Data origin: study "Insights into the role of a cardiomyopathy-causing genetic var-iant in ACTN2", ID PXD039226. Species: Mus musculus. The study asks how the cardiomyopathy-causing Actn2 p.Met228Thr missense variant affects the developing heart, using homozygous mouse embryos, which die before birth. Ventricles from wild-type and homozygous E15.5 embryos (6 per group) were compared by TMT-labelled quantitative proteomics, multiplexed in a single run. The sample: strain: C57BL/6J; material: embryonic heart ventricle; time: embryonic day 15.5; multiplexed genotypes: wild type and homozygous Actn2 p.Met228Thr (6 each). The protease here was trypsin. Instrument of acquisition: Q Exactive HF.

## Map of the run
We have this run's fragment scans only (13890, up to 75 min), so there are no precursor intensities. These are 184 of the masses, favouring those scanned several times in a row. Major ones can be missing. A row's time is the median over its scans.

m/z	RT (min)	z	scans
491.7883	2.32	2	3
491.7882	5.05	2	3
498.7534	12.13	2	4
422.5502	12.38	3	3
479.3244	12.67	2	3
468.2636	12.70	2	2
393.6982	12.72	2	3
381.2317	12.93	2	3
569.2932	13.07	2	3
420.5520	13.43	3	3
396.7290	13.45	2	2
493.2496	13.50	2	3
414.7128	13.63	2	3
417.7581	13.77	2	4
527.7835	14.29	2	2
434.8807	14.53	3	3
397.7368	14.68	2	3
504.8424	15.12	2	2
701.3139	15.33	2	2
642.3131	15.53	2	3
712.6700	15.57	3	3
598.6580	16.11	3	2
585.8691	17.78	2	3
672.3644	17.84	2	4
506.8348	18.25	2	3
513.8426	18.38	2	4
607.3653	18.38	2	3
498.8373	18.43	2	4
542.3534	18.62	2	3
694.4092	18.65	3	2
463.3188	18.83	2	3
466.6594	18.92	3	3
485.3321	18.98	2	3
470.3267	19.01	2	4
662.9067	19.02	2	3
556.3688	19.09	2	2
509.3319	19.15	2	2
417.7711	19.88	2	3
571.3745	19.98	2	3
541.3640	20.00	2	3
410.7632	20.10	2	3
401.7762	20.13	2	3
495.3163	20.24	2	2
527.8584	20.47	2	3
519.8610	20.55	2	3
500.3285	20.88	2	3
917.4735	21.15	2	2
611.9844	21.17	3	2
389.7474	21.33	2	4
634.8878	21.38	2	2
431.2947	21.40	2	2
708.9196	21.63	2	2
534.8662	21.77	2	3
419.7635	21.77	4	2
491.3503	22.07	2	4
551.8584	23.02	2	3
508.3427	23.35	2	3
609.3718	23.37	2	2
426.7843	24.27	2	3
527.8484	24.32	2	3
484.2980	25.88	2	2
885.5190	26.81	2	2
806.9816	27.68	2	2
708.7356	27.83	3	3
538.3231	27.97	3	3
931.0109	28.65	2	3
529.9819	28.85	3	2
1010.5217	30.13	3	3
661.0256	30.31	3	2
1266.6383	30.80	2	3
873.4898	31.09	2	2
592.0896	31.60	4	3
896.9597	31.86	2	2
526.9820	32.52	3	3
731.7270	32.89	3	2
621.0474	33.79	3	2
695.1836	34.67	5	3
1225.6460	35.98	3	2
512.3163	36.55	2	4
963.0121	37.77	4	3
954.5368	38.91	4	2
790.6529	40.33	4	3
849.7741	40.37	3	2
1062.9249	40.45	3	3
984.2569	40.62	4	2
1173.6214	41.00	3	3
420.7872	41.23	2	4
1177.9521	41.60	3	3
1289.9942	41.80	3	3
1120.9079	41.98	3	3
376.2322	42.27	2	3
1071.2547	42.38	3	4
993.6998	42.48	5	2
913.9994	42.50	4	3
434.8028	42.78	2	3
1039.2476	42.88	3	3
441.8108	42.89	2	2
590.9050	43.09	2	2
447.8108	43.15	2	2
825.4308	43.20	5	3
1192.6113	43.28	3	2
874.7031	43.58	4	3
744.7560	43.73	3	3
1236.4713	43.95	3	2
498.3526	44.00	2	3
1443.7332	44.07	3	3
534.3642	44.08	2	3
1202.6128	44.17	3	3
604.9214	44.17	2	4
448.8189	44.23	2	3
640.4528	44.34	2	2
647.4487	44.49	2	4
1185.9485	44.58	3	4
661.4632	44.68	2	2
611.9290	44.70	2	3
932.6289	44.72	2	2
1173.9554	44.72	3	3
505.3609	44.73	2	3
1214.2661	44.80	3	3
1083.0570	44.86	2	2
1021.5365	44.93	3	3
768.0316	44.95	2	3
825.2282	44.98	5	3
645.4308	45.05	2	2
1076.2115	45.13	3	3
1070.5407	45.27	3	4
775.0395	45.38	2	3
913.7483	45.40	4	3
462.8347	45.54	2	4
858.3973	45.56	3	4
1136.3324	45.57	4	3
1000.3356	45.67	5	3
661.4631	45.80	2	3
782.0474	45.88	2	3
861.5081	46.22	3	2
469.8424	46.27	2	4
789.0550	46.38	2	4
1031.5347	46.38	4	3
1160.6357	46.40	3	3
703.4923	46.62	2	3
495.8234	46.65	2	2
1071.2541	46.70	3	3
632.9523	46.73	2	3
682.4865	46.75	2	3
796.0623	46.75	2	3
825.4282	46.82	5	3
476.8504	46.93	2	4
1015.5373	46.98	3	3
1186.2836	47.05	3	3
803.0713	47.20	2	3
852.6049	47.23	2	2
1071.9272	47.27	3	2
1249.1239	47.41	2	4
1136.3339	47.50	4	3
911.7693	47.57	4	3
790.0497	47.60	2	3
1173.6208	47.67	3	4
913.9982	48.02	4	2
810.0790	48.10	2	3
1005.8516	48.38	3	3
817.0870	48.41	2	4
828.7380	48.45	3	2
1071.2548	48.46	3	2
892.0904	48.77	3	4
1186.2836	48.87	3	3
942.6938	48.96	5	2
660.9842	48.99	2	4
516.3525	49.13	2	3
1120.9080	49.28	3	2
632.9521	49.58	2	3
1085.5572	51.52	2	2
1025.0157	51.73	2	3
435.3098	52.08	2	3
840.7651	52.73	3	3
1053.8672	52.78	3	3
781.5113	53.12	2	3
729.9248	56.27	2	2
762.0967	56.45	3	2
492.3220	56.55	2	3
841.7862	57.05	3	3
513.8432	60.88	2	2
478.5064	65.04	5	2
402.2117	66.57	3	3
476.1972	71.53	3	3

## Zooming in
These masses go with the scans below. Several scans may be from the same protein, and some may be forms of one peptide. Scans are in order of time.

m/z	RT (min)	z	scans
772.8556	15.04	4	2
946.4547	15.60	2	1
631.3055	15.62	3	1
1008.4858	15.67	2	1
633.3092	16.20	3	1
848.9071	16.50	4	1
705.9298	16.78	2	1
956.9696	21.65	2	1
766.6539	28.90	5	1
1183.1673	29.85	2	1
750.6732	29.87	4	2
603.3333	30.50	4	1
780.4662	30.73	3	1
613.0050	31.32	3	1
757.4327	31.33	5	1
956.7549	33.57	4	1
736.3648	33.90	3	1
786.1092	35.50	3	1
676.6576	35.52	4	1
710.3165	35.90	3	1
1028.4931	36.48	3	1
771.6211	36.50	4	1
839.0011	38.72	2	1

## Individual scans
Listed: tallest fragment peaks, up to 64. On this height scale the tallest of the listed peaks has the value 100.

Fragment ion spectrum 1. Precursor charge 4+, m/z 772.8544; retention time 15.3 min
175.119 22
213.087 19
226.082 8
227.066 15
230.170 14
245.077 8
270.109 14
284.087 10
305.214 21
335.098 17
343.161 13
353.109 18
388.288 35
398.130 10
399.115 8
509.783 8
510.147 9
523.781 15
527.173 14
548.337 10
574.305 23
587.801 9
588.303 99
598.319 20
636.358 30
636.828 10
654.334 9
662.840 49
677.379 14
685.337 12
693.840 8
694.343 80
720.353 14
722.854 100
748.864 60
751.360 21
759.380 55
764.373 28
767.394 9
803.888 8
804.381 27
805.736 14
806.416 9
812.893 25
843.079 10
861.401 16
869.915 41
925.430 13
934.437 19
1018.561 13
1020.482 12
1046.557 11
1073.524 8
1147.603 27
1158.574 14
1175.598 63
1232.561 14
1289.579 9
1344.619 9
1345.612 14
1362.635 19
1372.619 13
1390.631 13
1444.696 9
Suggested sequence: EDGNEEDK[+304.2071]ENQGDETQGQQPPQRR
Match probability: 90%
Interpreted peaks: 748.86 y13++, 662.84 y11++, 869.92 y15++, 636.36 y5-NH3+, 804.38 y14-NH3++, 812.89 y14++, 175.12 y1+, 305.21 whole tag, 598.32 y10++, 934.44 y16++, 861.40 y15-NH3++, 227.07 b2-H2O+, 677.38 int(EDK[+304.2071]), 805.74 y18+++, 720.35 y12++, 527.17 b5-H2O+, 925.43 y16-H2O++, 398.13 b4-H2O+, 284.09 b3-H2O+, 806.42 int(EEDK[+304.2071]), 767.39 y17+++, 399.12 b4-NH3+, 803.89 y14-H2O++, 245.08 b2+

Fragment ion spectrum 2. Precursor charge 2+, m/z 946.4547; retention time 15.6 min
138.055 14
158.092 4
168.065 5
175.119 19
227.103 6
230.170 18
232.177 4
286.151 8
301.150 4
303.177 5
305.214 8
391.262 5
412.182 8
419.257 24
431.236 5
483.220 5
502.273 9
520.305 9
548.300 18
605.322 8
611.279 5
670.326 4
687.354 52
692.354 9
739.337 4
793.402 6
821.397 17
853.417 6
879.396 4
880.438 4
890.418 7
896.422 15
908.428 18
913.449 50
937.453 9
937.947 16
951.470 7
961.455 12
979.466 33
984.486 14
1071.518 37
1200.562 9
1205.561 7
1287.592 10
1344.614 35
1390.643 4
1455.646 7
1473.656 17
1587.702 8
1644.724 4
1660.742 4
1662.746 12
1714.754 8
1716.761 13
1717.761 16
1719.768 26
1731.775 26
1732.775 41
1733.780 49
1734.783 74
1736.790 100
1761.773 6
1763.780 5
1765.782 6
Suggested sequence: [+304.2071]-NEGSESAPEGQAQQR
Match probability: 99%
Interpreted peaks: 687.35 y6+, 913.45 y8+, 1071.52 y10+, 1344.61 y13+, 979.47 b7+, 419.26 b1+, 175.12 y1+, 908.43 b6+, 548.30 b2+, 821.40 b5+, 1473.66 y14+, 937.95 parent-NH3++, 896.42 y8-NH3+, 984.49 y9+, 961.46 b7-H2O+, 1287.59 y12+, 937.45 parent-H2O++, 520.31 a2+, 692.35 b4+, 1200.56 y11+, 502.27 y4+, 605.32 b3+, 412.18 int(PEGQ), 286.15 y2-NH3+, 305.21 whole tag, 1455.65 y14-H2O+, 1205.56 b9+, 890.42 b6-H2O+, 951.47 a7+, 793.40 a5+, 227.10 int(PE), 483.22 int(PEGQA), 431.24 y3+, 611.28 int(PEGQAQ), 303.18 y2+, 391.26 a1+, 880.44 a6+, 158.09 y1-NH3+, 670.33 y6-NH3+, 1390.64 b11+

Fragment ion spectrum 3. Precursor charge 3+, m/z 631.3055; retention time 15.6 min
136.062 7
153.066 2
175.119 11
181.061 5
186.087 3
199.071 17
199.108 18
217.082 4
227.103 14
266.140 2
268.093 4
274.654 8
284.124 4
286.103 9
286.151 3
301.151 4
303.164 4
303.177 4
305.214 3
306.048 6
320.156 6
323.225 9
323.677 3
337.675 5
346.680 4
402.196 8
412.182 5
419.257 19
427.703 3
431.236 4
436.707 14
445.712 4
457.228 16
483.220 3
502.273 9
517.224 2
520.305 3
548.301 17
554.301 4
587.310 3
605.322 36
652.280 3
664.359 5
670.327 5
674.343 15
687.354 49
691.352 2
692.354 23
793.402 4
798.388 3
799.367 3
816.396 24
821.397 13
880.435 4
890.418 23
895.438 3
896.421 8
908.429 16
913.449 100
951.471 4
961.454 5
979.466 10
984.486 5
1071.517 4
Same neutral mass as scan 2, at another charge and at about the same time. Shared peaks include scan 2's y1+, y2+, y3+, y4+, y6+, y8+, y9+ and y10+.
Suggested sequence: [+304.2071]-NEGSESAPEGQAQQR
Match probability: 99%
Interpreted peaks: 913.45 y8+, 687.35 y6+, 605.32 b3+, 816.40 y7+, 692.35 b4+, 890.42 b6-H2O+, 419.26 b1+, 199.11 int(PE-CO), 199.07 int(SE-H2O), 548.30 b2+, 457.23 y8++, 908.43 b6+, 674.34 b4-H2O+, 227.10 int(PE), 821.40 b5+, 175.12 y1+, 979.47 b7+, 502.27 y4+, 896.42 y8-NH3+, 664.36 a4+, 984.49 y9+, 670.33 y6-NH3+, 412.18 int(PEGQ), 961.45 b7-H2O+, 951.47 a7+, 880.44 a6+, 303.18 y2+, 217.08 int(SE), 431.24 y3+, 793.40 a5+, 1071.52 y10+, 284.12 int(PEG), 798.39 y7-H2O+, 286.15 y2-NH3+, 483.22 int(PEGQA), 520.31 a2+, 895.44 y8-H2O+, 799.37 y7-NH3+, 305.21 whole tag, 587.31 b3-H2O+, 186.09 int(GQ)

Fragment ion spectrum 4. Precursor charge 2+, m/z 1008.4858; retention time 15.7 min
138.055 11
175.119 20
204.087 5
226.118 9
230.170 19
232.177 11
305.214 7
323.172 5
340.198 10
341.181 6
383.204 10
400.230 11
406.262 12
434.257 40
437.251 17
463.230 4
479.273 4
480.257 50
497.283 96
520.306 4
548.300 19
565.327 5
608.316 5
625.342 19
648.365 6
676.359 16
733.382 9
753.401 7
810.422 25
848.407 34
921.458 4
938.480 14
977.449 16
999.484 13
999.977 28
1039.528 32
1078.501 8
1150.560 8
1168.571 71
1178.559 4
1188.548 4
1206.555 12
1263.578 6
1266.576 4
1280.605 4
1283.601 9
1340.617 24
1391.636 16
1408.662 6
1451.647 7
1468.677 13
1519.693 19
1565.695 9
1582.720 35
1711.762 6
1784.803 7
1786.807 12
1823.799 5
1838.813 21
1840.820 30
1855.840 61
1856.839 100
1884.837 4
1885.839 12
Suggested sequence: [+304.2071]-ENQGDETQGQQPPQR
Match probability: 99%
Interpreted peaks: 497.28 y4+, 1168.57 y10+, 480.26 y4-NH3+, 434.26 b1+, 1582.72 y14+, 848.41 b5+, 1039.53 y9+, 999.98 parent-NH3++, 810.42 y7+, 1340.62 y12+, 175.12 y1+, 625.34 y5+, 1519.69 b11+, 548.30 b2+, 1391.64 b10+, 676.36 b3+, 977.45 b6+, 938.48 y8+, 1468.68 y13+, 999.48 parent-H2O++, 406.26 a1+, 1206.56 b8+, 400.23 y3+, 383.20 y3-NH3+, 1565.70 y14-NH3+, 226.12 int(QP), 1283.60 y11+, 733.38 b4+, 1150.56 y10-H2O+, 1078.50 b7+, 305.21 whole tag, 753.40 y6+, 1451.65 y13-NH3+, 1263.58 b9+, 648.37 a3+, 323.17 int(QPP), 608.32 y5-NH3+, 479.27 y4-H2O+, 1188.55 b8-H2O+, 921.46 y8-NH3+, 1178.56 a8+, 1266.58 y11-NH3+, 520.31 a2+

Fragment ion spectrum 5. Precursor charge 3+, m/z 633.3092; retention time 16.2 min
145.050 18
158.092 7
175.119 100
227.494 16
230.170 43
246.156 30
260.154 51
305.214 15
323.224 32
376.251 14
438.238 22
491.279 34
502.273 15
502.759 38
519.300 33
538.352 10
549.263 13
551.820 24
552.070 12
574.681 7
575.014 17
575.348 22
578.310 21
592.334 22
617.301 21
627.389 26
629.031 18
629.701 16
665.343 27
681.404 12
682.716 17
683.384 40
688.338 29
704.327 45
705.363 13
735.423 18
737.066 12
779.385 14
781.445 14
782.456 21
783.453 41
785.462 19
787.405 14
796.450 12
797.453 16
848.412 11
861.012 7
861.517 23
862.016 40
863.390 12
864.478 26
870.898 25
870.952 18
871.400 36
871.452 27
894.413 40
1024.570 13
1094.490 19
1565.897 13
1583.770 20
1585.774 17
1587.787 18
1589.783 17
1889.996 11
Suggested sequence: [+304.2071]-ADSSNDEAVADTSRR
Match probability: 99%
Interpreted peaks: 175.12 y1+, 260.15 y4++, 704.33 y13++, 894.41 b6+, 502.76 y9++, 491.28 b2+, 519.30 y4+, 688.34 y6-NH3+, 665.34 b4+, 438.24 y8++, 578.31 b3+, 1094.49 b8+, 305.21 whole tag, 502.27 y4-NH3+, 376.25 b1+, 787.41 y7-NH3+, 779.39 b5+, 705.36 y6+, 158.09 y1-NH3+

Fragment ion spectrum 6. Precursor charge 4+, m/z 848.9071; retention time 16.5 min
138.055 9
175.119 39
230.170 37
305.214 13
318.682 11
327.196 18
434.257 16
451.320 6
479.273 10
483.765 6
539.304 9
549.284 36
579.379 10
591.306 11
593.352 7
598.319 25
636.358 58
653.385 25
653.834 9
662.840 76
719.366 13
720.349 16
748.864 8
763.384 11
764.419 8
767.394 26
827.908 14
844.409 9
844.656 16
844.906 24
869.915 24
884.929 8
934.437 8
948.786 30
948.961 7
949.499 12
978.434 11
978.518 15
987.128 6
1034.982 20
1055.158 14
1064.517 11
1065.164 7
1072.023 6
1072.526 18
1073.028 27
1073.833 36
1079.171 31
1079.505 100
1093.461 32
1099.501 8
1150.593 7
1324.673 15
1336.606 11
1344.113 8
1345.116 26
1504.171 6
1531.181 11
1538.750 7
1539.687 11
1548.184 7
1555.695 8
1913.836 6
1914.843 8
Against scan 1, this peptide measures about 304.21 Da heavier. Recurring here: scan 1's y1+, y10++, y11++, y13++, y15++, y16++ and y17+++. Moved by the same mass: scan 1's b2+ to 549.28.
Suggested sequence: [+304.2071]-EDGNEEDK[+304.2071]ENQGDETQGQQPPQRR
Match probability: 99%
Interpreted peaks: 662.84 y11++, 636.36 y5-NH3+, 175.12 y1+, 549.28 b2+, 1093.46 b7+, 948.79 y22+++, 767.39 y17+++, 653.39 y5+, 598.32 y10++, 844.91 parent-NH3++++ isotope, 869.92 y15++, 1034.98 b13++, 327.20 y5++, 720.35 b4+, 844.66 parent-NH3++++, 434.26 b1+, 1324.67 y11+, 827.91 b9++, 305.21 whole tag, 949.50 y8-NH3+, 978.43 b6+, 318.68 y5-NH3++, 763.38 b8++, 479.27 int(PPQR), 653.83 y11-H2O++, 539.30 y4-NH3+, 844.41 parent-H2O++++, 1099.50 b14++, 748.86 y13++, 884.93 b10++, 934.44 y16++, 764.42 y6-NH3+, 948.96 b11++, 1150.59 y17++, 987.13 y23+++, 483.77 y8++

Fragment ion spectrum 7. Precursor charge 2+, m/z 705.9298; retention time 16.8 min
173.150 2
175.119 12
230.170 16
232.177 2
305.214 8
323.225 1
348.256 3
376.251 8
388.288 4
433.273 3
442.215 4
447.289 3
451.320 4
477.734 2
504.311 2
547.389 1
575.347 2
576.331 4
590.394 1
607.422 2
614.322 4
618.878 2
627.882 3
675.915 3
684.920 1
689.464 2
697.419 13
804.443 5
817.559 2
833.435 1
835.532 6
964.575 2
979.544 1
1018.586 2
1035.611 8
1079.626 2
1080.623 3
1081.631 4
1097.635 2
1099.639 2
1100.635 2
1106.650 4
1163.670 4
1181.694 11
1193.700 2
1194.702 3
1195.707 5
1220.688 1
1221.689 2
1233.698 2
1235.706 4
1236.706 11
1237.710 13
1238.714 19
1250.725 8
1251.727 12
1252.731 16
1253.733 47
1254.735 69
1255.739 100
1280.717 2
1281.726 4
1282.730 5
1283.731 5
Suggested sequence: [+304.2071]-AAEEVK[+304.2071]R
Match probability: 90%
Interpreted peaks: 697.42 parent-NH3++, 175.12 y1+, 305.21 whole tag, 376.25 b1+, 1035.61 y6+, 835.53 y4+, 804.44 b5+, 576.33 b3+, 348.26 a1+, 447.29 b2+, 964.58 y5+, 607.42 y2+, 689.46 y3-NH3+, 1018.59 y6-NH3+, 618.88 b6++, 590.39 y2-NH3+

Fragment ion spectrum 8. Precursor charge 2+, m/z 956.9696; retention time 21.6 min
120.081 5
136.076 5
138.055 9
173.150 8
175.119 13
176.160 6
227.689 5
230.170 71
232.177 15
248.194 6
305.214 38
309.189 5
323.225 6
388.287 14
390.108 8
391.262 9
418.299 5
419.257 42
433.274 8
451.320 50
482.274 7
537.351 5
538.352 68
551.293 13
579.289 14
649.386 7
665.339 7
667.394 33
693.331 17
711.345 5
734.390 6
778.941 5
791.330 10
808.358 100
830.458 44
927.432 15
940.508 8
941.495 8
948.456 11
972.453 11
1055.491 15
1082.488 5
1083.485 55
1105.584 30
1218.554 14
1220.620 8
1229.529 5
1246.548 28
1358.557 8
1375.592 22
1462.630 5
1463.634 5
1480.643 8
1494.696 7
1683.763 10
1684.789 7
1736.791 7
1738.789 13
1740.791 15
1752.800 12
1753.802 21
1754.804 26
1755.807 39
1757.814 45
Suggested sequence: [+304.2071]-NC[+57.0215]NDFQYESK[+304.2071]
Match probability: 99%
Interpreted peaks: 808.36 b4+, 538.35 y2+, 1083.49 b6+, 451.32 y1+, 830.46 y4+, 419.26 b1+, 305.21 whole tag, 667.39 y3+, 1105.58 y6+, 1246.55 b7+, 1375.59 b8+, 693.33 b3+, 1055.49 a6+, 579.29 b2+, 1218.55 a7+, 551.29 a2+, 948.46 parent-NH3++, 791.33 b4-NH3+, 391.26 a1+, 940.51 y5-H2O+, 1358.56 b8-NH3+, 1220.62 y7+, 941.50 y5-NH3+, 390.11 int(C[+57.0215]ND), 1494.70 y9+, 649.39 y3-H2O+, 665.34 a3+, 120.08 imm. F, 1229.53 b7-NH3+, 1463.63 b9+ isotope, 136.08 imm. Y, 1462.63 b9+

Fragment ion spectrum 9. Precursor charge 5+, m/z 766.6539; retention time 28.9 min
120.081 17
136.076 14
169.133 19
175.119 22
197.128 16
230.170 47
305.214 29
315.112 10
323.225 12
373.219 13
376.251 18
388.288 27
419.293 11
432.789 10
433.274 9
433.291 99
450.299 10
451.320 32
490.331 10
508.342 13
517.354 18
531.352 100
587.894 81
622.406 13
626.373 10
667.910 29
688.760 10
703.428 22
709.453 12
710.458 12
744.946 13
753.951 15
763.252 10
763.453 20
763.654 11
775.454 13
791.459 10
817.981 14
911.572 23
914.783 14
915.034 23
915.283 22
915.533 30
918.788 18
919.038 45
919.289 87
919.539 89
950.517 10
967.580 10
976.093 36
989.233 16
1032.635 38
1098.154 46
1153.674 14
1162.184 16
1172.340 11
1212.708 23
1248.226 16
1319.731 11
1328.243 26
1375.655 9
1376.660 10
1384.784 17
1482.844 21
Suggested sequence: [+304.2071]-AGK[+304.2071]PVIC[+57.0215]ATQMLESMIK[+304.2071]K[+304.2071]PRPTR
Match probability: 99%
Interpreted peaks: 531.35 b5++, 433.29 b3++, 587.89 b6++, 1098.15 y13++, 1032.64 y12++, 976.09 y11++, 667.91 b7++, 305.21 whole tag, 1328.24 y17++, 911.57 y10++, 1212.71 y15++, 175.12 y1+, 703.43 b8++, 1482.84 y20++, 763.45 parent-NH3^5 isotope, 169.13 int(PV-CO), 376.25 b1+, 1384.78 y18++, 1248.23 y16++, 1162.18 y14++, 197.13 int(PV), 753.95 b9++, 817.98 b10++, 1153.67 y14-NH3++, 373.22 y3+, 744.95 b9-H2O++, 763.65 parent-NH3^5 2nd isotope, 1319.73 y17-NH3++, 763.25 parent-NH3^5, 490.33 int(GK[+304.2071]), 967.58 y11-NH3++, 688.76 y12+++, 626.37 y5+, 433.27 b2+

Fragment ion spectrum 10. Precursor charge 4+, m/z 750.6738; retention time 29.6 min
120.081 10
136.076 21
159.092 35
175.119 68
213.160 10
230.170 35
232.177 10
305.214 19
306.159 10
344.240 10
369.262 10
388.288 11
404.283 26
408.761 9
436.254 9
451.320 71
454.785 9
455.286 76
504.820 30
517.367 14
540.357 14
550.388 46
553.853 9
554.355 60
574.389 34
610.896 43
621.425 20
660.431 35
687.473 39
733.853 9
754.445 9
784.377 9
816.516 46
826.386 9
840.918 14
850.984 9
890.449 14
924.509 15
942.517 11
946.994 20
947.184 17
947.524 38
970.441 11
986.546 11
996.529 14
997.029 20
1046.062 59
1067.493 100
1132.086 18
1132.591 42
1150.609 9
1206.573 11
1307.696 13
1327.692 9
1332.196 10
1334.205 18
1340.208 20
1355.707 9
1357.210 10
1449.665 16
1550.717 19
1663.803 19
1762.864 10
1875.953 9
Suggested sequence: [+304.2071]-K[+304.2071]GDVVIVLTGWRPGSGFTNTMR
Match probability: 99%
Interpreted peaks: 1067.49 y10+, 455.29 b3++, 175.12 y1+, 554.36 b5++, 1046.06 y19++, 610.90 b6++, 1132.59 y21++ isotope, 159.09 imm. W, 660.43 b7++, 504.82 b4++, 946.99 y17++, 997.03 y18++ isotope, 305.21 whole tag, 1550.72 y14-NH3+, 1663.80 y15-NH3+, 1132.09 y21++, 1449.67 y13-NH3+, 996.53 y18++, 840.92 y15++, 890.45 y16++, 942.52 b21+++, 970.44 y9+, 1206.57 y11-NH3+, 369.26 b1++, 213.16 int(VI), 120.08 imm. F, 1762.86 y16-NH3+, 306.16 y2+, 1875.95 y17-NH3+, 784.38 y14++, 733.85 y13++, 826.39 y7+

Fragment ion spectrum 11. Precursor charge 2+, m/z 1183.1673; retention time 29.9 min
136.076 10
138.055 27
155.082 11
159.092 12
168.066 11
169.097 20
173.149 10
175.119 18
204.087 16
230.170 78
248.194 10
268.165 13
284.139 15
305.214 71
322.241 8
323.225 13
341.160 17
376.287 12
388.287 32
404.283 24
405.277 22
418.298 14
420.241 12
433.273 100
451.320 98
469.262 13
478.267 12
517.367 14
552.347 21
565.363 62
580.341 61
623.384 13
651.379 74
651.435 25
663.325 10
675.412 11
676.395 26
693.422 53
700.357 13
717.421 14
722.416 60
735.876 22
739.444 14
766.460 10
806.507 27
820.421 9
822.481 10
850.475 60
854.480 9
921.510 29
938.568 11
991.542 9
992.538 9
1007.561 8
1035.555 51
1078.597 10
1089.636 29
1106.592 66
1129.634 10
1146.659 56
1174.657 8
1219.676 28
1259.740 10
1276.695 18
Suggested sequence: [+304.2071]-QFAAQANAIGPWIQNK[+304.2071]
Match probability: 99%
Interpreted peaks: 433.27 b1+, 451.32 y1+, 651.38 b3+, 305.21 whole tag, 1106.59 b8+, 565.36 y2+, 580.34 b2+, 722.42 b4+, 850.48 b5+, 1146.66 y7+, 693.42 y3+, 1035.56 b7+, 921.51 b6+, 1089.64 y6+, 1219.68 b9+, 806.51 y4+, 676.40 y3-NH3+, 405.28 a1+, 552.35 a2+, 1276.70 b10+, 341.16 int(GPW), 284.14 int(PW), 268.17 int(IGP), 623.38 a3+, 159.09 imm. W, 155.08 int(GP), 675.41 y3-H2O+, 1259.74 y8+, 1129.63 y7-NH3+, 822.48 a5+, 1078.60 a8+, 1174.66 parent-NH3++, 1007.56 a7+

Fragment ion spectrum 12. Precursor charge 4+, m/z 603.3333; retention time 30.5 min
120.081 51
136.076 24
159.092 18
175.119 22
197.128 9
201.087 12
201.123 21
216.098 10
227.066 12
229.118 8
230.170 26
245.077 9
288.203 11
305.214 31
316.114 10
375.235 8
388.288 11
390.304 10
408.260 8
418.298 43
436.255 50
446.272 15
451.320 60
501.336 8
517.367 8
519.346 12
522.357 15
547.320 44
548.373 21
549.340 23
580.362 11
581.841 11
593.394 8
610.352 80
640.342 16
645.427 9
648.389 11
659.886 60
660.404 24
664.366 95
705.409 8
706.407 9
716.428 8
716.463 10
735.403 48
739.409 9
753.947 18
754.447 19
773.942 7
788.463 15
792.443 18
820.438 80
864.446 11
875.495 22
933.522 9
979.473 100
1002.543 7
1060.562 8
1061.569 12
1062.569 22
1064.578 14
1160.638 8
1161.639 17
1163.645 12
Suggested sequence: [+304.2071]-MLDAEDIVGTLRPDEK[+304.2071]
Match probability: 99%
Interpreted peaks: 979.47 b6+, 664.37 b3+, 610.35 y8++, 659.89 y9++, 451.32 y1+, 436.26 b1+, 735.40 b4+, 305.21 whole tag, 549.34 b2+, 201.12 int(LD-CO), 792.44 y4+, 201.09 int(AE), 227.07 int(ED-H2O), 864.45 b5+, 580.36 y2+, 581.84 y7++, 316.11 int(DAE), 245.08 int(ED), 229.12 int(LD), 408.26 a1+, 716.43 y10++, 773.94 y11++
Further peaks fit a co-eluting peptide: [+304.2071]-ITEGDLSQLTASIR/3 at m/z 603.34, with 175.12 y1+, 288.20 y2+, 375.24 y3+, 446.27 y4+, 519.35 b2+, 547.32 y5+, 648.39 b3+, 660.40 y6+, 705.41 b4+, 788.46 y7+, 820.44 b5+, 875.50 y8+, 933.52 b6+

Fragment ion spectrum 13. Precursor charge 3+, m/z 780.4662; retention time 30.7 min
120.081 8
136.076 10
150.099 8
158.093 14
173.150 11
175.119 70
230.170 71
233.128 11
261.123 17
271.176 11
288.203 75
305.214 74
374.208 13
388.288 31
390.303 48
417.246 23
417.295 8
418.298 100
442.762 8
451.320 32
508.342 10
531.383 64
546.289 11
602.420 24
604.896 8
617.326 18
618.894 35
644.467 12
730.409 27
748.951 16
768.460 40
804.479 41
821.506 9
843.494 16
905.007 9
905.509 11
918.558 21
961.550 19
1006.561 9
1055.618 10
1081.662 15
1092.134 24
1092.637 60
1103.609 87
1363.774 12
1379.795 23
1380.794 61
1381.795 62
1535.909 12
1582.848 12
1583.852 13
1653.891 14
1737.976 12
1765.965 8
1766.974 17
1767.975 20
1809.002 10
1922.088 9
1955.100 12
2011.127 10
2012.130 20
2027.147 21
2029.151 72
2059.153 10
Suggested sequence: [+304.2071]-ILASDK[+304.2071]PYILAEELR
Match probability: 99%
Interpreted peaks: 418.30 b1+, 1103.61 y9+, 288.20 y2+, 305.21 whole tag, 175.12 y1+, 531.38 b2+, 390.30 a1+, 804.48 b5+, 768.46 y10++, 618.89 b6++, 730.41 y6+, 602.42 b3+, 417.25 y3+, 961.55 y14++, 617.33 y5+, 261.12 int(PY), 748.95 b8++, 843.49 y7+, 158.09 y1-NH3+, 374.21 int(PYI), 1535.91 y10+, 1737.98 y12+, 546.29 y4+, 271.18 y2-NH3+, 905.51 y13++ isotope, 233.13 int(PY-CO), 136.08 imm. Y, 1809.00 y13+, 1006.56 y8+, 1922.09 y14+, 905.01 y13++

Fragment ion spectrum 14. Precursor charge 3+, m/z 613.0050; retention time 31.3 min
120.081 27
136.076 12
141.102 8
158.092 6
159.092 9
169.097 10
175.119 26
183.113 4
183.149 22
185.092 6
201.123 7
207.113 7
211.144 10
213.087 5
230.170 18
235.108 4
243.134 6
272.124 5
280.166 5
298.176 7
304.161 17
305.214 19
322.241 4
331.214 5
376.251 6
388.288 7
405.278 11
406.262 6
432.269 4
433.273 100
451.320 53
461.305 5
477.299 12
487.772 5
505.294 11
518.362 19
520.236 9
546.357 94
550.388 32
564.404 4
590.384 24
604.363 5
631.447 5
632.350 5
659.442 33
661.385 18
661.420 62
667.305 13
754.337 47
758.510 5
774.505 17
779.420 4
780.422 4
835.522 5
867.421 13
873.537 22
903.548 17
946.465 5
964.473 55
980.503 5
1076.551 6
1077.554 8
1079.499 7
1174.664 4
Suggested sequence: [+304.2071]-QIIVDPLSFSEER
Match probability: 99%
Interpreted peaks: 433.27 b1+, 546.36 b2+, 964.47 y8+, 754.34 y6+, 659.44 b3+, 120.08 imm. F, 175.12 y1+, 183.15 int(PL-CO), 873.54 b5+, 518.36 a2+, 305.21 whole tag, 304.16 y2+, 867.42 y7+, 667.31 y5+, 405.28 a1+, 211.14 int(PL), 520.24 y4+, 201.12 int(LS), 207.11 int(SF-CO), 1079.50 y9+, 298.18 int(PLS), 158.09 y1-NH3+, 185.09 int(DP-CO), 946.47 y8-H2O+, 758.51 b4+, 631.45 a3+, 213.09 int(DP), 280.17 int(PLS-H2O), 183.11 int(LS-H2O), 235.11 int(SF)

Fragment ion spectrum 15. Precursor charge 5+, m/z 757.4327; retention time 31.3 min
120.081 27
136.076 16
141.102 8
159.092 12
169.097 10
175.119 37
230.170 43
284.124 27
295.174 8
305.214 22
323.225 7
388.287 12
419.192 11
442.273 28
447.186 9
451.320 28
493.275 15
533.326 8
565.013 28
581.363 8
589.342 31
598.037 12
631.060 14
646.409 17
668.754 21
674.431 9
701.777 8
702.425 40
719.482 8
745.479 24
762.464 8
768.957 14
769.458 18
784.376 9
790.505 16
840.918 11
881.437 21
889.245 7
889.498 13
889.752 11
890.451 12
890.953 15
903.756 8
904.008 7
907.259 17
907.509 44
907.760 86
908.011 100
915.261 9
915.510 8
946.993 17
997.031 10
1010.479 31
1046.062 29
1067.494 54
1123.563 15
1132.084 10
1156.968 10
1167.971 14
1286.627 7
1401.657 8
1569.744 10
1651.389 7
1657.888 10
Against scan 10, the neutral mass is about 783.46 Da heavier. Shared peaks include scan 10's y1+, y10+, y14++, y15++, y16++, y17++, y19++ and y21++.
Suggested sequence: [+304.2071]-GFFK[+304.2071]K[+304.2071]GDVVIVLTGWRPGSGFTNTMR
Match probability: 90%
Interpreted peaks: 1067.49 y10+, 175.12 y1+, 1046.06 y19++, 565.01 b7+++, 120.08 imm. F, 305.21 whole tag, 668.75 b10+++, 946.99 y17++, 1123.56 y21-NH3++, 890.95 y16++ isotope, 631.06 b9+++, 890.45 y16++, 598.04 b8+++, 159.09 imm. W, 840.92 y15++, 1132.08 y21++, 784.38 y14++, 701.78 b11+++

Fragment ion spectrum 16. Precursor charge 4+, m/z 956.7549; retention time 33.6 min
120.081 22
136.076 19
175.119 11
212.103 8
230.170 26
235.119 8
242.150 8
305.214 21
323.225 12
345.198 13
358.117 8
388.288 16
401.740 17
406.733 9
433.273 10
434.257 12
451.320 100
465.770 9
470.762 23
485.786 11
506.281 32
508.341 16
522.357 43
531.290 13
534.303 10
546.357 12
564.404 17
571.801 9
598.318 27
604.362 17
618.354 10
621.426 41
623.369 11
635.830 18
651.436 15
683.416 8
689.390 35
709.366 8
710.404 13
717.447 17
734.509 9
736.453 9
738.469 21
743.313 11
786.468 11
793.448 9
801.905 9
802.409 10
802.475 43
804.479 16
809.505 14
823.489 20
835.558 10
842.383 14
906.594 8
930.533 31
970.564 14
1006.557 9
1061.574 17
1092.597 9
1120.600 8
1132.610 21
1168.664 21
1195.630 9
Suggested sequence: [+304.2071]-QLHEQAMQFGQLLTHLDTTQQMMASSLK[+304.2071]
Match probability: 90%
Interpreted peaks: 451.32 y1+, 506.28 b6++, 470.76 b5++, 120.08 imm. F, 738.47 y4+, 305.21 whole tag, 635.83 b8++, 564.40 y2+, 651.44 y3+, 809.51 y5+, 546.36 b2+, 433.27 b1+, 802.41 b11++ isotope, 406.73 b4++, 1195.63 y19-NH3++, 571.80 b7++, 801.91 b11++, 683.42 b3+, 709.37 b9++
Further peaks fit a co-eluting peptide: [+304.2071]-EGLLSMANAGPNTNGSQFFITTVPTPHLDGK[+304.2071]/4 at m/z 956.50, with 508.34 y2+, 604.36 b3+, 623.37 y3+, 717.45 b4+, 736.45 y4+, 804.48 b5+, 970.56 y6+, 1006.56 b7+, 1120.60 b8+, 1168.66 y8+

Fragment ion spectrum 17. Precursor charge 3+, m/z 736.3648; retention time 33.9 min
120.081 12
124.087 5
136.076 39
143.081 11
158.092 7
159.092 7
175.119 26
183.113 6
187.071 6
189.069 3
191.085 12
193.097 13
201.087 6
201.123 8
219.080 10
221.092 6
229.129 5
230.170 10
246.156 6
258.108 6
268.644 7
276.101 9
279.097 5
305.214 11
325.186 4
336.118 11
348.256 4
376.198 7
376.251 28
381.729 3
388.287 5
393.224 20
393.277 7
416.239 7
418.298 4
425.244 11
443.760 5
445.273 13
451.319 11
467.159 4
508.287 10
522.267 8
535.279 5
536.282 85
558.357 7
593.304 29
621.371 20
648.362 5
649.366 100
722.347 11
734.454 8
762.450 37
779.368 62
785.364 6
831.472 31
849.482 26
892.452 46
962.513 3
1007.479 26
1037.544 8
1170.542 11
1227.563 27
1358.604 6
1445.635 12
Suggested sequence: [+304.2071]-AC[+57.0215]LISMGYDLGEAEFAR
Match probability: 99%
Interpreted peaks: 649.37 b3+, 536.28 b2+, 779.37 y7+, 892.45 y8+, 136.08 imm. Y, 762.45 b4+, 831.47 b5-H2O+, 593.30 y5+, 376.25 b1+, 1227.56 y11+, 1007.48 y9+, 175.12 y1+, 849.48 b5+, 621.37 a3+, 393.22 y3+, 193.10 int(GY-CO), 1445.64 y13+, 191.09 int(SM-CO), 120.08 imm. F, 722.35 y6+, 336.12 int(GYD), 1170.54 y10+, 305.21 whole tag, 219.08 int(SM), 508.29 a2+, 276.10 int(SMG), 201.12 int(IS), 1037.54 b7+, 734.45 a4+, 522.27 y4+, 158.09 y1-NH3+, 376.20 y3-NH3+, 246.16 y2+, 258.11 int(GEA), 221.09 int(GY), 1358.60 y12+, 201.09 int(EA), 187.07 int(GE), 183.11 int(IS-H2O), 229.13 y2-NH3+, 279.10 int(YD), 467.16 int(MGYD), 348.26 a1+, 962.51 b6-H2O+, 189.07 int(MG)

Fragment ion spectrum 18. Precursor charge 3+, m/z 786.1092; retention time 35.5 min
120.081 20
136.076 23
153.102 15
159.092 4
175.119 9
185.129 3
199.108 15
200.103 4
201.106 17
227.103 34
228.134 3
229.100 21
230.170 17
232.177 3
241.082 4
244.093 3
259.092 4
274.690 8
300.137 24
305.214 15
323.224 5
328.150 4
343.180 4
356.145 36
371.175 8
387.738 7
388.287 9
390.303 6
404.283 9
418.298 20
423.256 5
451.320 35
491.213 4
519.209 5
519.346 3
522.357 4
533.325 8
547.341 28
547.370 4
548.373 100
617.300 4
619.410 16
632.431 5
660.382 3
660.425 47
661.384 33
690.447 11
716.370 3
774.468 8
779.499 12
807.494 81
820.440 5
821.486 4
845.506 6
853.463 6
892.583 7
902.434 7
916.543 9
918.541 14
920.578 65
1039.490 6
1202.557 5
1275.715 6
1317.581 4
Suggested sequence: [+304.2071]-LELFLPEEYPMAAPK[+304.2071]
Match probability: 99%
Interpreted peaks: 548.37 y2+, 807.49 b4+, 920.58 b5+, 660.43 b3+, 356.15 int(PEE), 451.32 y1+, 227.10 int(PE), 547.34 b2+, 300.14 int(PMA), 136.08 imm. Y, 229.10 int(PM), 120.08 imm. F, 418.30 b1+, 201.11 int(PM-CO), 619.41 y3+, 199.11 int(PE-CO), 305.21 whole tag, 918.54 y6+, 779.50 a4+, 690.45 y4+, 371.18 int(PMAA), 274.69 y2++, 892.58 a5+, 1275.72 b8+, 390.30 a1+, 632.43 a3+, 519.21 int(PEEY), 241.08 int(EE-H2O), 821.49 y5+, 259.09 int(EE), 519.35 a2+

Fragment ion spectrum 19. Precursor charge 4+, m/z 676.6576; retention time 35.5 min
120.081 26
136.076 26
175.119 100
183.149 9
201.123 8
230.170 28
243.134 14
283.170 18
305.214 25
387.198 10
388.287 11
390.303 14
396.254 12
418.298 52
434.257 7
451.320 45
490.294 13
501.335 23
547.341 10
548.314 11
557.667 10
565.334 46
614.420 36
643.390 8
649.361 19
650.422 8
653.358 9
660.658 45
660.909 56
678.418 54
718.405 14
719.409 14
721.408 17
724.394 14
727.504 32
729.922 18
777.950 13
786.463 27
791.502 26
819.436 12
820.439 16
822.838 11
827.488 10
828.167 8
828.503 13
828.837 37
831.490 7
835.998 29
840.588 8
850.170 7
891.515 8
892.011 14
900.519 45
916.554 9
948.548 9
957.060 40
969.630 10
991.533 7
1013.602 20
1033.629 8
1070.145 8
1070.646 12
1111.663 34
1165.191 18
Suggested sequence: [+304.2071]-LM[+15.9949]LLLEVISGERLPK[+304.2071]PDR
Match probability: 95%
Interpreted peaks: 175.12 y1+, 660.91 parent-CH4SO++++ isotope, 678.42 b3+, 418.30 b1+, 565.33 b2+, 900.52 y13++, 660.66 parent-CH4SO++++, 957.06 y14++, 614.42 b3-CH4SO+, 727.50 b4-CH4SO+, 836.00 y12++, 786.46 y11++, 791.50 b4+, 305.21 whole tag, 501.34 b2-CH4SO+, 1013.60 y15++, 729.92 y10++, 721.41 y10-NH3++, 390.30 a1+, 243.13 int(LE), 892.01 y13-NH3++, 777.95 y11-NH3++, 1070.65 y16++ isotope, 557.67 y12+++, 827.49 y12-NH3++, 387.20 y3+, 969.63 b6-CH4SO+, 916.55 y5+, 948.55 y14-NH3++, 840.59 b5-CH4SO+, 891.52 y13-H2O++, 201.12 int(IS), 1033.63 b6+, 1070.15 y16++, 650.42 a3+

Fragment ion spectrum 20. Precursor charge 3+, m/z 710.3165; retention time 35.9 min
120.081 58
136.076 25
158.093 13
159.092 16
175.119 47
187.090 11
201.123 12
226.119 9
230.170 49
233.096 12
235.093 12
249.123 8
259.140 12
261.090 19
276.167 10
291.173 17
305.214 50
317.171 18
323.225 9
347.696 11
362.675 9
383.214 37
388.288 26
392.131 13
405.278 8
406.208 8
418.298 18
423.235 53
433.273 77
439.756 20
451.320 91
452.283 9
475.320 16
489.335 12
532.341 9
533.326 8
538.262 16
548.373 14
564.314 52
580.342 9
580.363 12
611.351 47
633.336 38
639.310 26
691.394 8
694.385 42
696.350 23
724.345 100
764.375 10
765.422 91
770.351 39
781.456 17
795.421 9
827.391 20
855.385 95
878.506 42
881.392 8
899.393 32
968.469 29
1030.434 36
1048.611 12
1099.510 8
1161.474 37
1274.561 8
Suggested sequence: [+304.2071]-QMC[+57.0215]MIMMEMTDFTR
Match probability: 99%
Interpreted peaks: 724.35 b3+, 855.39 b4+, 433.27 b1+, 120.08 imm. F, 423.24 y3+, 564.31 b2+, 305.21 whole tag, 175.12 y1+, 770.35 y6+, 1161.47 y9+, 1030.43 y8+, 899.39 y7+, 968.47 b5+, 639.31 y5+, 696.35 a3+, 827.39 a4+, 261.09 int(ME), 538.26 y4+, 158.09 y1-NH3+, 392.13 int(MME), 233.10 int(MT), 259.14 y2-NH3+, 276.17 y2+, 1099.51 b6+, 405.28 a1+, 1274.56 y10+, 249.12 int(FT), 406.21 y3-NH3+

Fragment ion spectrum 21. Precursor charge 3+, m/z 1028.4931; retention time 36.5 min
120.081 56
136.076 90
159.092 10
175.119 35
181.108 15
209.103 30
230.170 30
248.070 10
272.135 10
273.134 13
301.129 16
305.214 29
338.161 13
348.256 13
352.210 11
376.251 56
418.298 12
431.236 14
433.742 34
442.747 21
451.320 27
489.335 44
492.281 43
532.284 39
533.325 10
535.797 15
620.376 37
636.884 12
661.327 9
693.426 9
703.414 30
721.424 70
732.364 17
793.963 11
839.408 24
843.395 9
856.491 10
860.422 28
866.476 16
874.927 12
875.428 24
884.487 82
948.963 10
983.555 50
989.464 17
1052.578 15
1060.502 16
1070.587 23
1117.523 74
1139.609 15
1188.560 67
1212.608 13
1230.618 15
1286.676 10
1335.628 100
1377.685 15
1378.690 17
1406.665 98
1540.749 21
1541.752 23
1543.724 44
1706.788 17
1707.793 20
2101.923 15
Suggested sequence: [+304.2071]-AIMTYVSC[+57.0215]FYHAFAGAEQAETAANR
Match probability: 99%
Interpreted peaks: 1335.63 y13+, 1406.67 y14+, 136.08 imm. Y, 884.49 b5+, 1117.52 y11+, 721.42 b4+, 1188.56 y12+, 120.08 imm. F, 376.25 b1+, 983.56 b6+, 489.34 b2+, 1543.72 y15+, 532.28 y5+, 620.38 b3+, 175.12 y1+, 209.10 int(HA), 703.41 b4-H2O+, 305.21 whole tag, 860.42 y8+, 875.43 b12++ isotope, 839.41 b11++, 1541.75 b10+ isotope, 1070.59 b7+, 1540.75 b10+, 1707.79 y16+ isotope, 989.46 y9+, 1378.69 b9+ isotope, 1706.79 y16+, 732.36 y7+, 301.13 int(YH), 1060.50 y10+, 866.48 b5-H2O+, 1377.69 b9+, 1230.62 b8+, 1052.58 b7-H2O+, 181.11 int(HA-CO), 431.24 y4+, 348.26 a1+, 273.13 int(YH-CO), 1212.61 b8-H2O+, 874.93 b12++, 272.14 y2-NH3+, 248.07 int(SC[+57.0215]), 856.49 a5+, 693.43 a4+, 661.33 y6+, 843.40 y8-NH3+

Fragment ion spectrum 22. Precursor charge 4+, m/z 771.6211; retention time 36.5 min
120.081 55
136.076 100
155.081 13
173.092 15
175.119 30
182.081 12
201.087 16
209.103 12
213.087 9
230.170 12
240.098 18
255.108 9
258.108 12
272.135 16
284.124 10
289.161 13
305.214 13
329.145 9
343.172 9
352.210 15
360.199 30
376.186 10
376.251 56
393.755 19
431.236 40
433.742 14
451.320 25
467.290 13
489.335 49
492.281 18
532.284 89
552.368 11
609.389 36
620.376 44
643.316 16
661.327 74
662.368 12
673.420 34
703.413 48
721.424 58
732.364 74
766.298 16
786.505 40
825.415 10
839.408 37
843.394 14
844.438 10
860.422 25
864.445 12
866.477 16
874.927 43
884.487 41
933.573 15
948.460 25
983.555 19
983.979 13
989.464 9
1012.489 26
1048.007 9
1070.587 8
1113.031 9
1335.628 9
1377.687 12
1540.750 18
The same neutral mass as scan 21, in a different charge state and at about the same time. Shared peaks include scan 21's y1+, y4+, y5+, y6+, y7+, y8+, y9+ and y13+.
Suggested sequence: [+304.2071]-AIMTYVSC[+57.0215]FYHAFAGAEQAETAANR
Match probability: 99%
Interpreted peaks: 136.08 imm. Y, 532.28 y5+, 732.36 y7+, 661.33 y6+, 721.42 b4+, 376.25 b1+, 120.08 imm. F, 489.34 b2+, 703.41 b4-H2O+, 620.38 b3+, 874.93 b12++, 884.49 b5+, 431.24 y4+, 839.41 b11++, 360.20 y3+, 175.12 y1+, 1012.49 b15++, 860.42 y8+, 948.46 b13++, 983.56 b6+, 1540.75 b10+, 240.10 int(EQ-H2O), 272.14 y2-NH3+, 643.32 y6-H2O+, 201.09 int(AE), 866.48 b5-H2O+, 173.09 int(TA), 843.39 y8-NH3+, 983.98 b14++, 289.16 y2+, 305.21 whole tag, 155.08 int(TA-H2O), 209.10 int(HA), 258.11 int(EQ), 1377.69 b9+, 1335.63 y13+, 329.15 int(AEQ), 989.46 y9+, 343.17 y3-NH3+, 1048.01 b16++, 1070.59 b7+

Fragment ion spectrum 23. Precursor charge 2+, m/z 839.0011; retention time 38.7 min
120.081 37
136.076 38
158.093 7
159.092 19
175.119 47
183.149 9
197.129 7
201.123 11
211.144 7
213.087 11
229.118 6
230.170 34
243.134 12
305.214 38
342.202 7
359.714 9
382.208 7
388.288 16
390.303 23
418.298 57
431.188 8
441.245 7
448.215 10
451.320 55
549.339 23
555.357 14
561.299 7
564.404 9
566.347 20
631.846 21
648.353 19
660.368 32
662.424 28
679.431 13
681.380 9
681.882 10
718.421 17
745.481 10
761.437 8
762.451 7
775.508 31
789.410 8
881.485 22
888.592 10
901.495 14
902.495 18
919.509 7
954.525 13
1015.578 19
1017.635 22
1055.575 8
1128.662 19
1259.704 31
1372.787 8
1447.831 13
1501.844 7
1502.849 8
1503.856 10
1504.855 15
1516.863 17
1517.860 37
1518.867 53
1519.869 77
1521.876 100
Suggested sequence: [+304.2071]-LMLLLEVISGER
Match probability: 99%
Interpreted peaks: 418.30 b1+, 175.12 y1+, 305.21 whole tag, 660.37 y6+, 775.51 b4+, 1259.70 y11+, 662.42 b3+, 390.30 a1+, 549.34 b2+, 1017.64 b6+, 1128.66 y10+, 1015.58 y9+, 902.50 y8+, 888.59 b5+, 448.22 y4+, 431.19 y4-NH3+, 789.41 y7+, 561.30 y5+, 158.09 y1-NH3+, 342.20 int(LEV)

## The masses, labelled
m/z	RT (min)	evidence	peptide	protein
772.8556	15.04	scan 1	EDGNEEDK[+304.2071]ENQGDETQGQQPPQRR	Ybx1
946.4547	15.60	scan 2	[+304.2071]-NEGSESAPEGQAQQR	Ybx1
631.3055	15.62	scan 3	[+304.2071]-NEGSESAPEGQAQQR	Ybx1
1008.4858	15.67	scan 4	[+304.2071]-ENQGDETQGQQPPQR	Ybx1
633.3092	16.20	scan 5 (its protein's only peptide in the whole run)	[+304.2071]-ADSSNDEAVADTSRR	Lama4 (rests on one peptide)
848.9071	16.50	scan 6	[+304.2071]-EDGNEEDK[+304.2071]ENQGDETQGQQPPQRR	Ybx1
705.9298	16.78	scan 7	[+304.2071]-AAEEVK[+304.2071]R	Dbi
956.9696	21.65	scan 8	[+304.2071]-NC[+57.0215]NDFQYESK[+304.2071]	Ywhah
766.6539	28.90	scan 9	[+304.2071]-AGK[+304.2071]PVIC[+57.0215]ATQMLESMIK[+304.2071]K[+304.2071]PRPTR	Pkm
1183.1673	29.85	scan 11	[+304.2071]-QFAAQANAIGPWIQNK[+304.2071]	Actn2
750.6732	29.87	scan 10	[+304.2071]-K[+304.2071]GDVVIVLTGWRPGSGFTNTMR	Pkm
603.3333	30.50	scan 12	[+304.2071]-MLDAEDIVGTLRPDEK[+304.2071]	a variant or close relative of Actn2
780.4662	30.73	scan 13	[+304.2071]-ILASDK[+304.2071]PYILAEELR	Actn2
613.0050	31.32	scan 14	[+304.2071]-QIIVDPLSFSEER	Ctnna1
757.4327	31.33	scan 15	[+304.2071]-GFFK[+304.2071]K[+304.2071]GDVVIVLTGWRPGSGFTNTMR	Pkm
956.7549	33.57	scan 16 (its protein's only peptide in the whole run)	[+304.2071]-QLHEQAMQFGQLLTHLDTTQQMMASSLK[+304.2071]	Dctn2 (rests on one peptide)
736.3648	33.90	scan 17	[+304.2071]-AC[+57.0215]LISMGYDLGEAEFAR	Actn2
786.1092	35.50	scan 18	[+304.2071]-LELFLPEEYPMAAPK[+304.2071]	Ube2n
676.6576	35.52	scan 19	[+304.2071]-LM[+15.9949]LLLEVISGERLPK[+304.2071]PDR	Actn2
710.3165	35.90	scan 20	[+304.2071]-QMC[+57.0215]MIMMEMTDFTR	Ctnna1 (or a close relative)
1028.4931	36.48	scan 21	[+304.2071]-AIMTYVSC[+57.0215]FYHAFAGAEQAETAANR	Actn2 (or a close relative)
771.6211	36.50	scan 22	[+304.2071]-AIMTYVSC[+57.0215]FYHAFAGAEQAETAANR	Actn2 (or a close relative)
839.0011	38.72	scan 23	[+304.2071]-LMLLLEVISGER	Actn2 (or a close relative)

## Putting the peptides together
- Scans 1, 2, 3, 4 and 6: 3 peptides of Y-box-binding protein 1 (Ybx1, P62960). These scans cover residues 169-183 and 255-278 of its 322 residues.
- Scans 9, 10 and 15: 3 peptides of Pyruvate kinase PKM (Pkm, P52480). These scans cover residues 320-342 and 501-526 of its 531 residues.
- Scans 11, 12, 13, 17, 19, 21, 22 and 23: 7 peptides of Alpha-actinin-2 (Actn2, Q9JI91) or of its close relatives.
- Scans 14 and 20: 2 peptides of Catenin alpha-1 (Ctnna1, P26231). These scans cover residues 288-300 and 718-731 of its 906 residues. 1 of the peptides could also come from a close relative.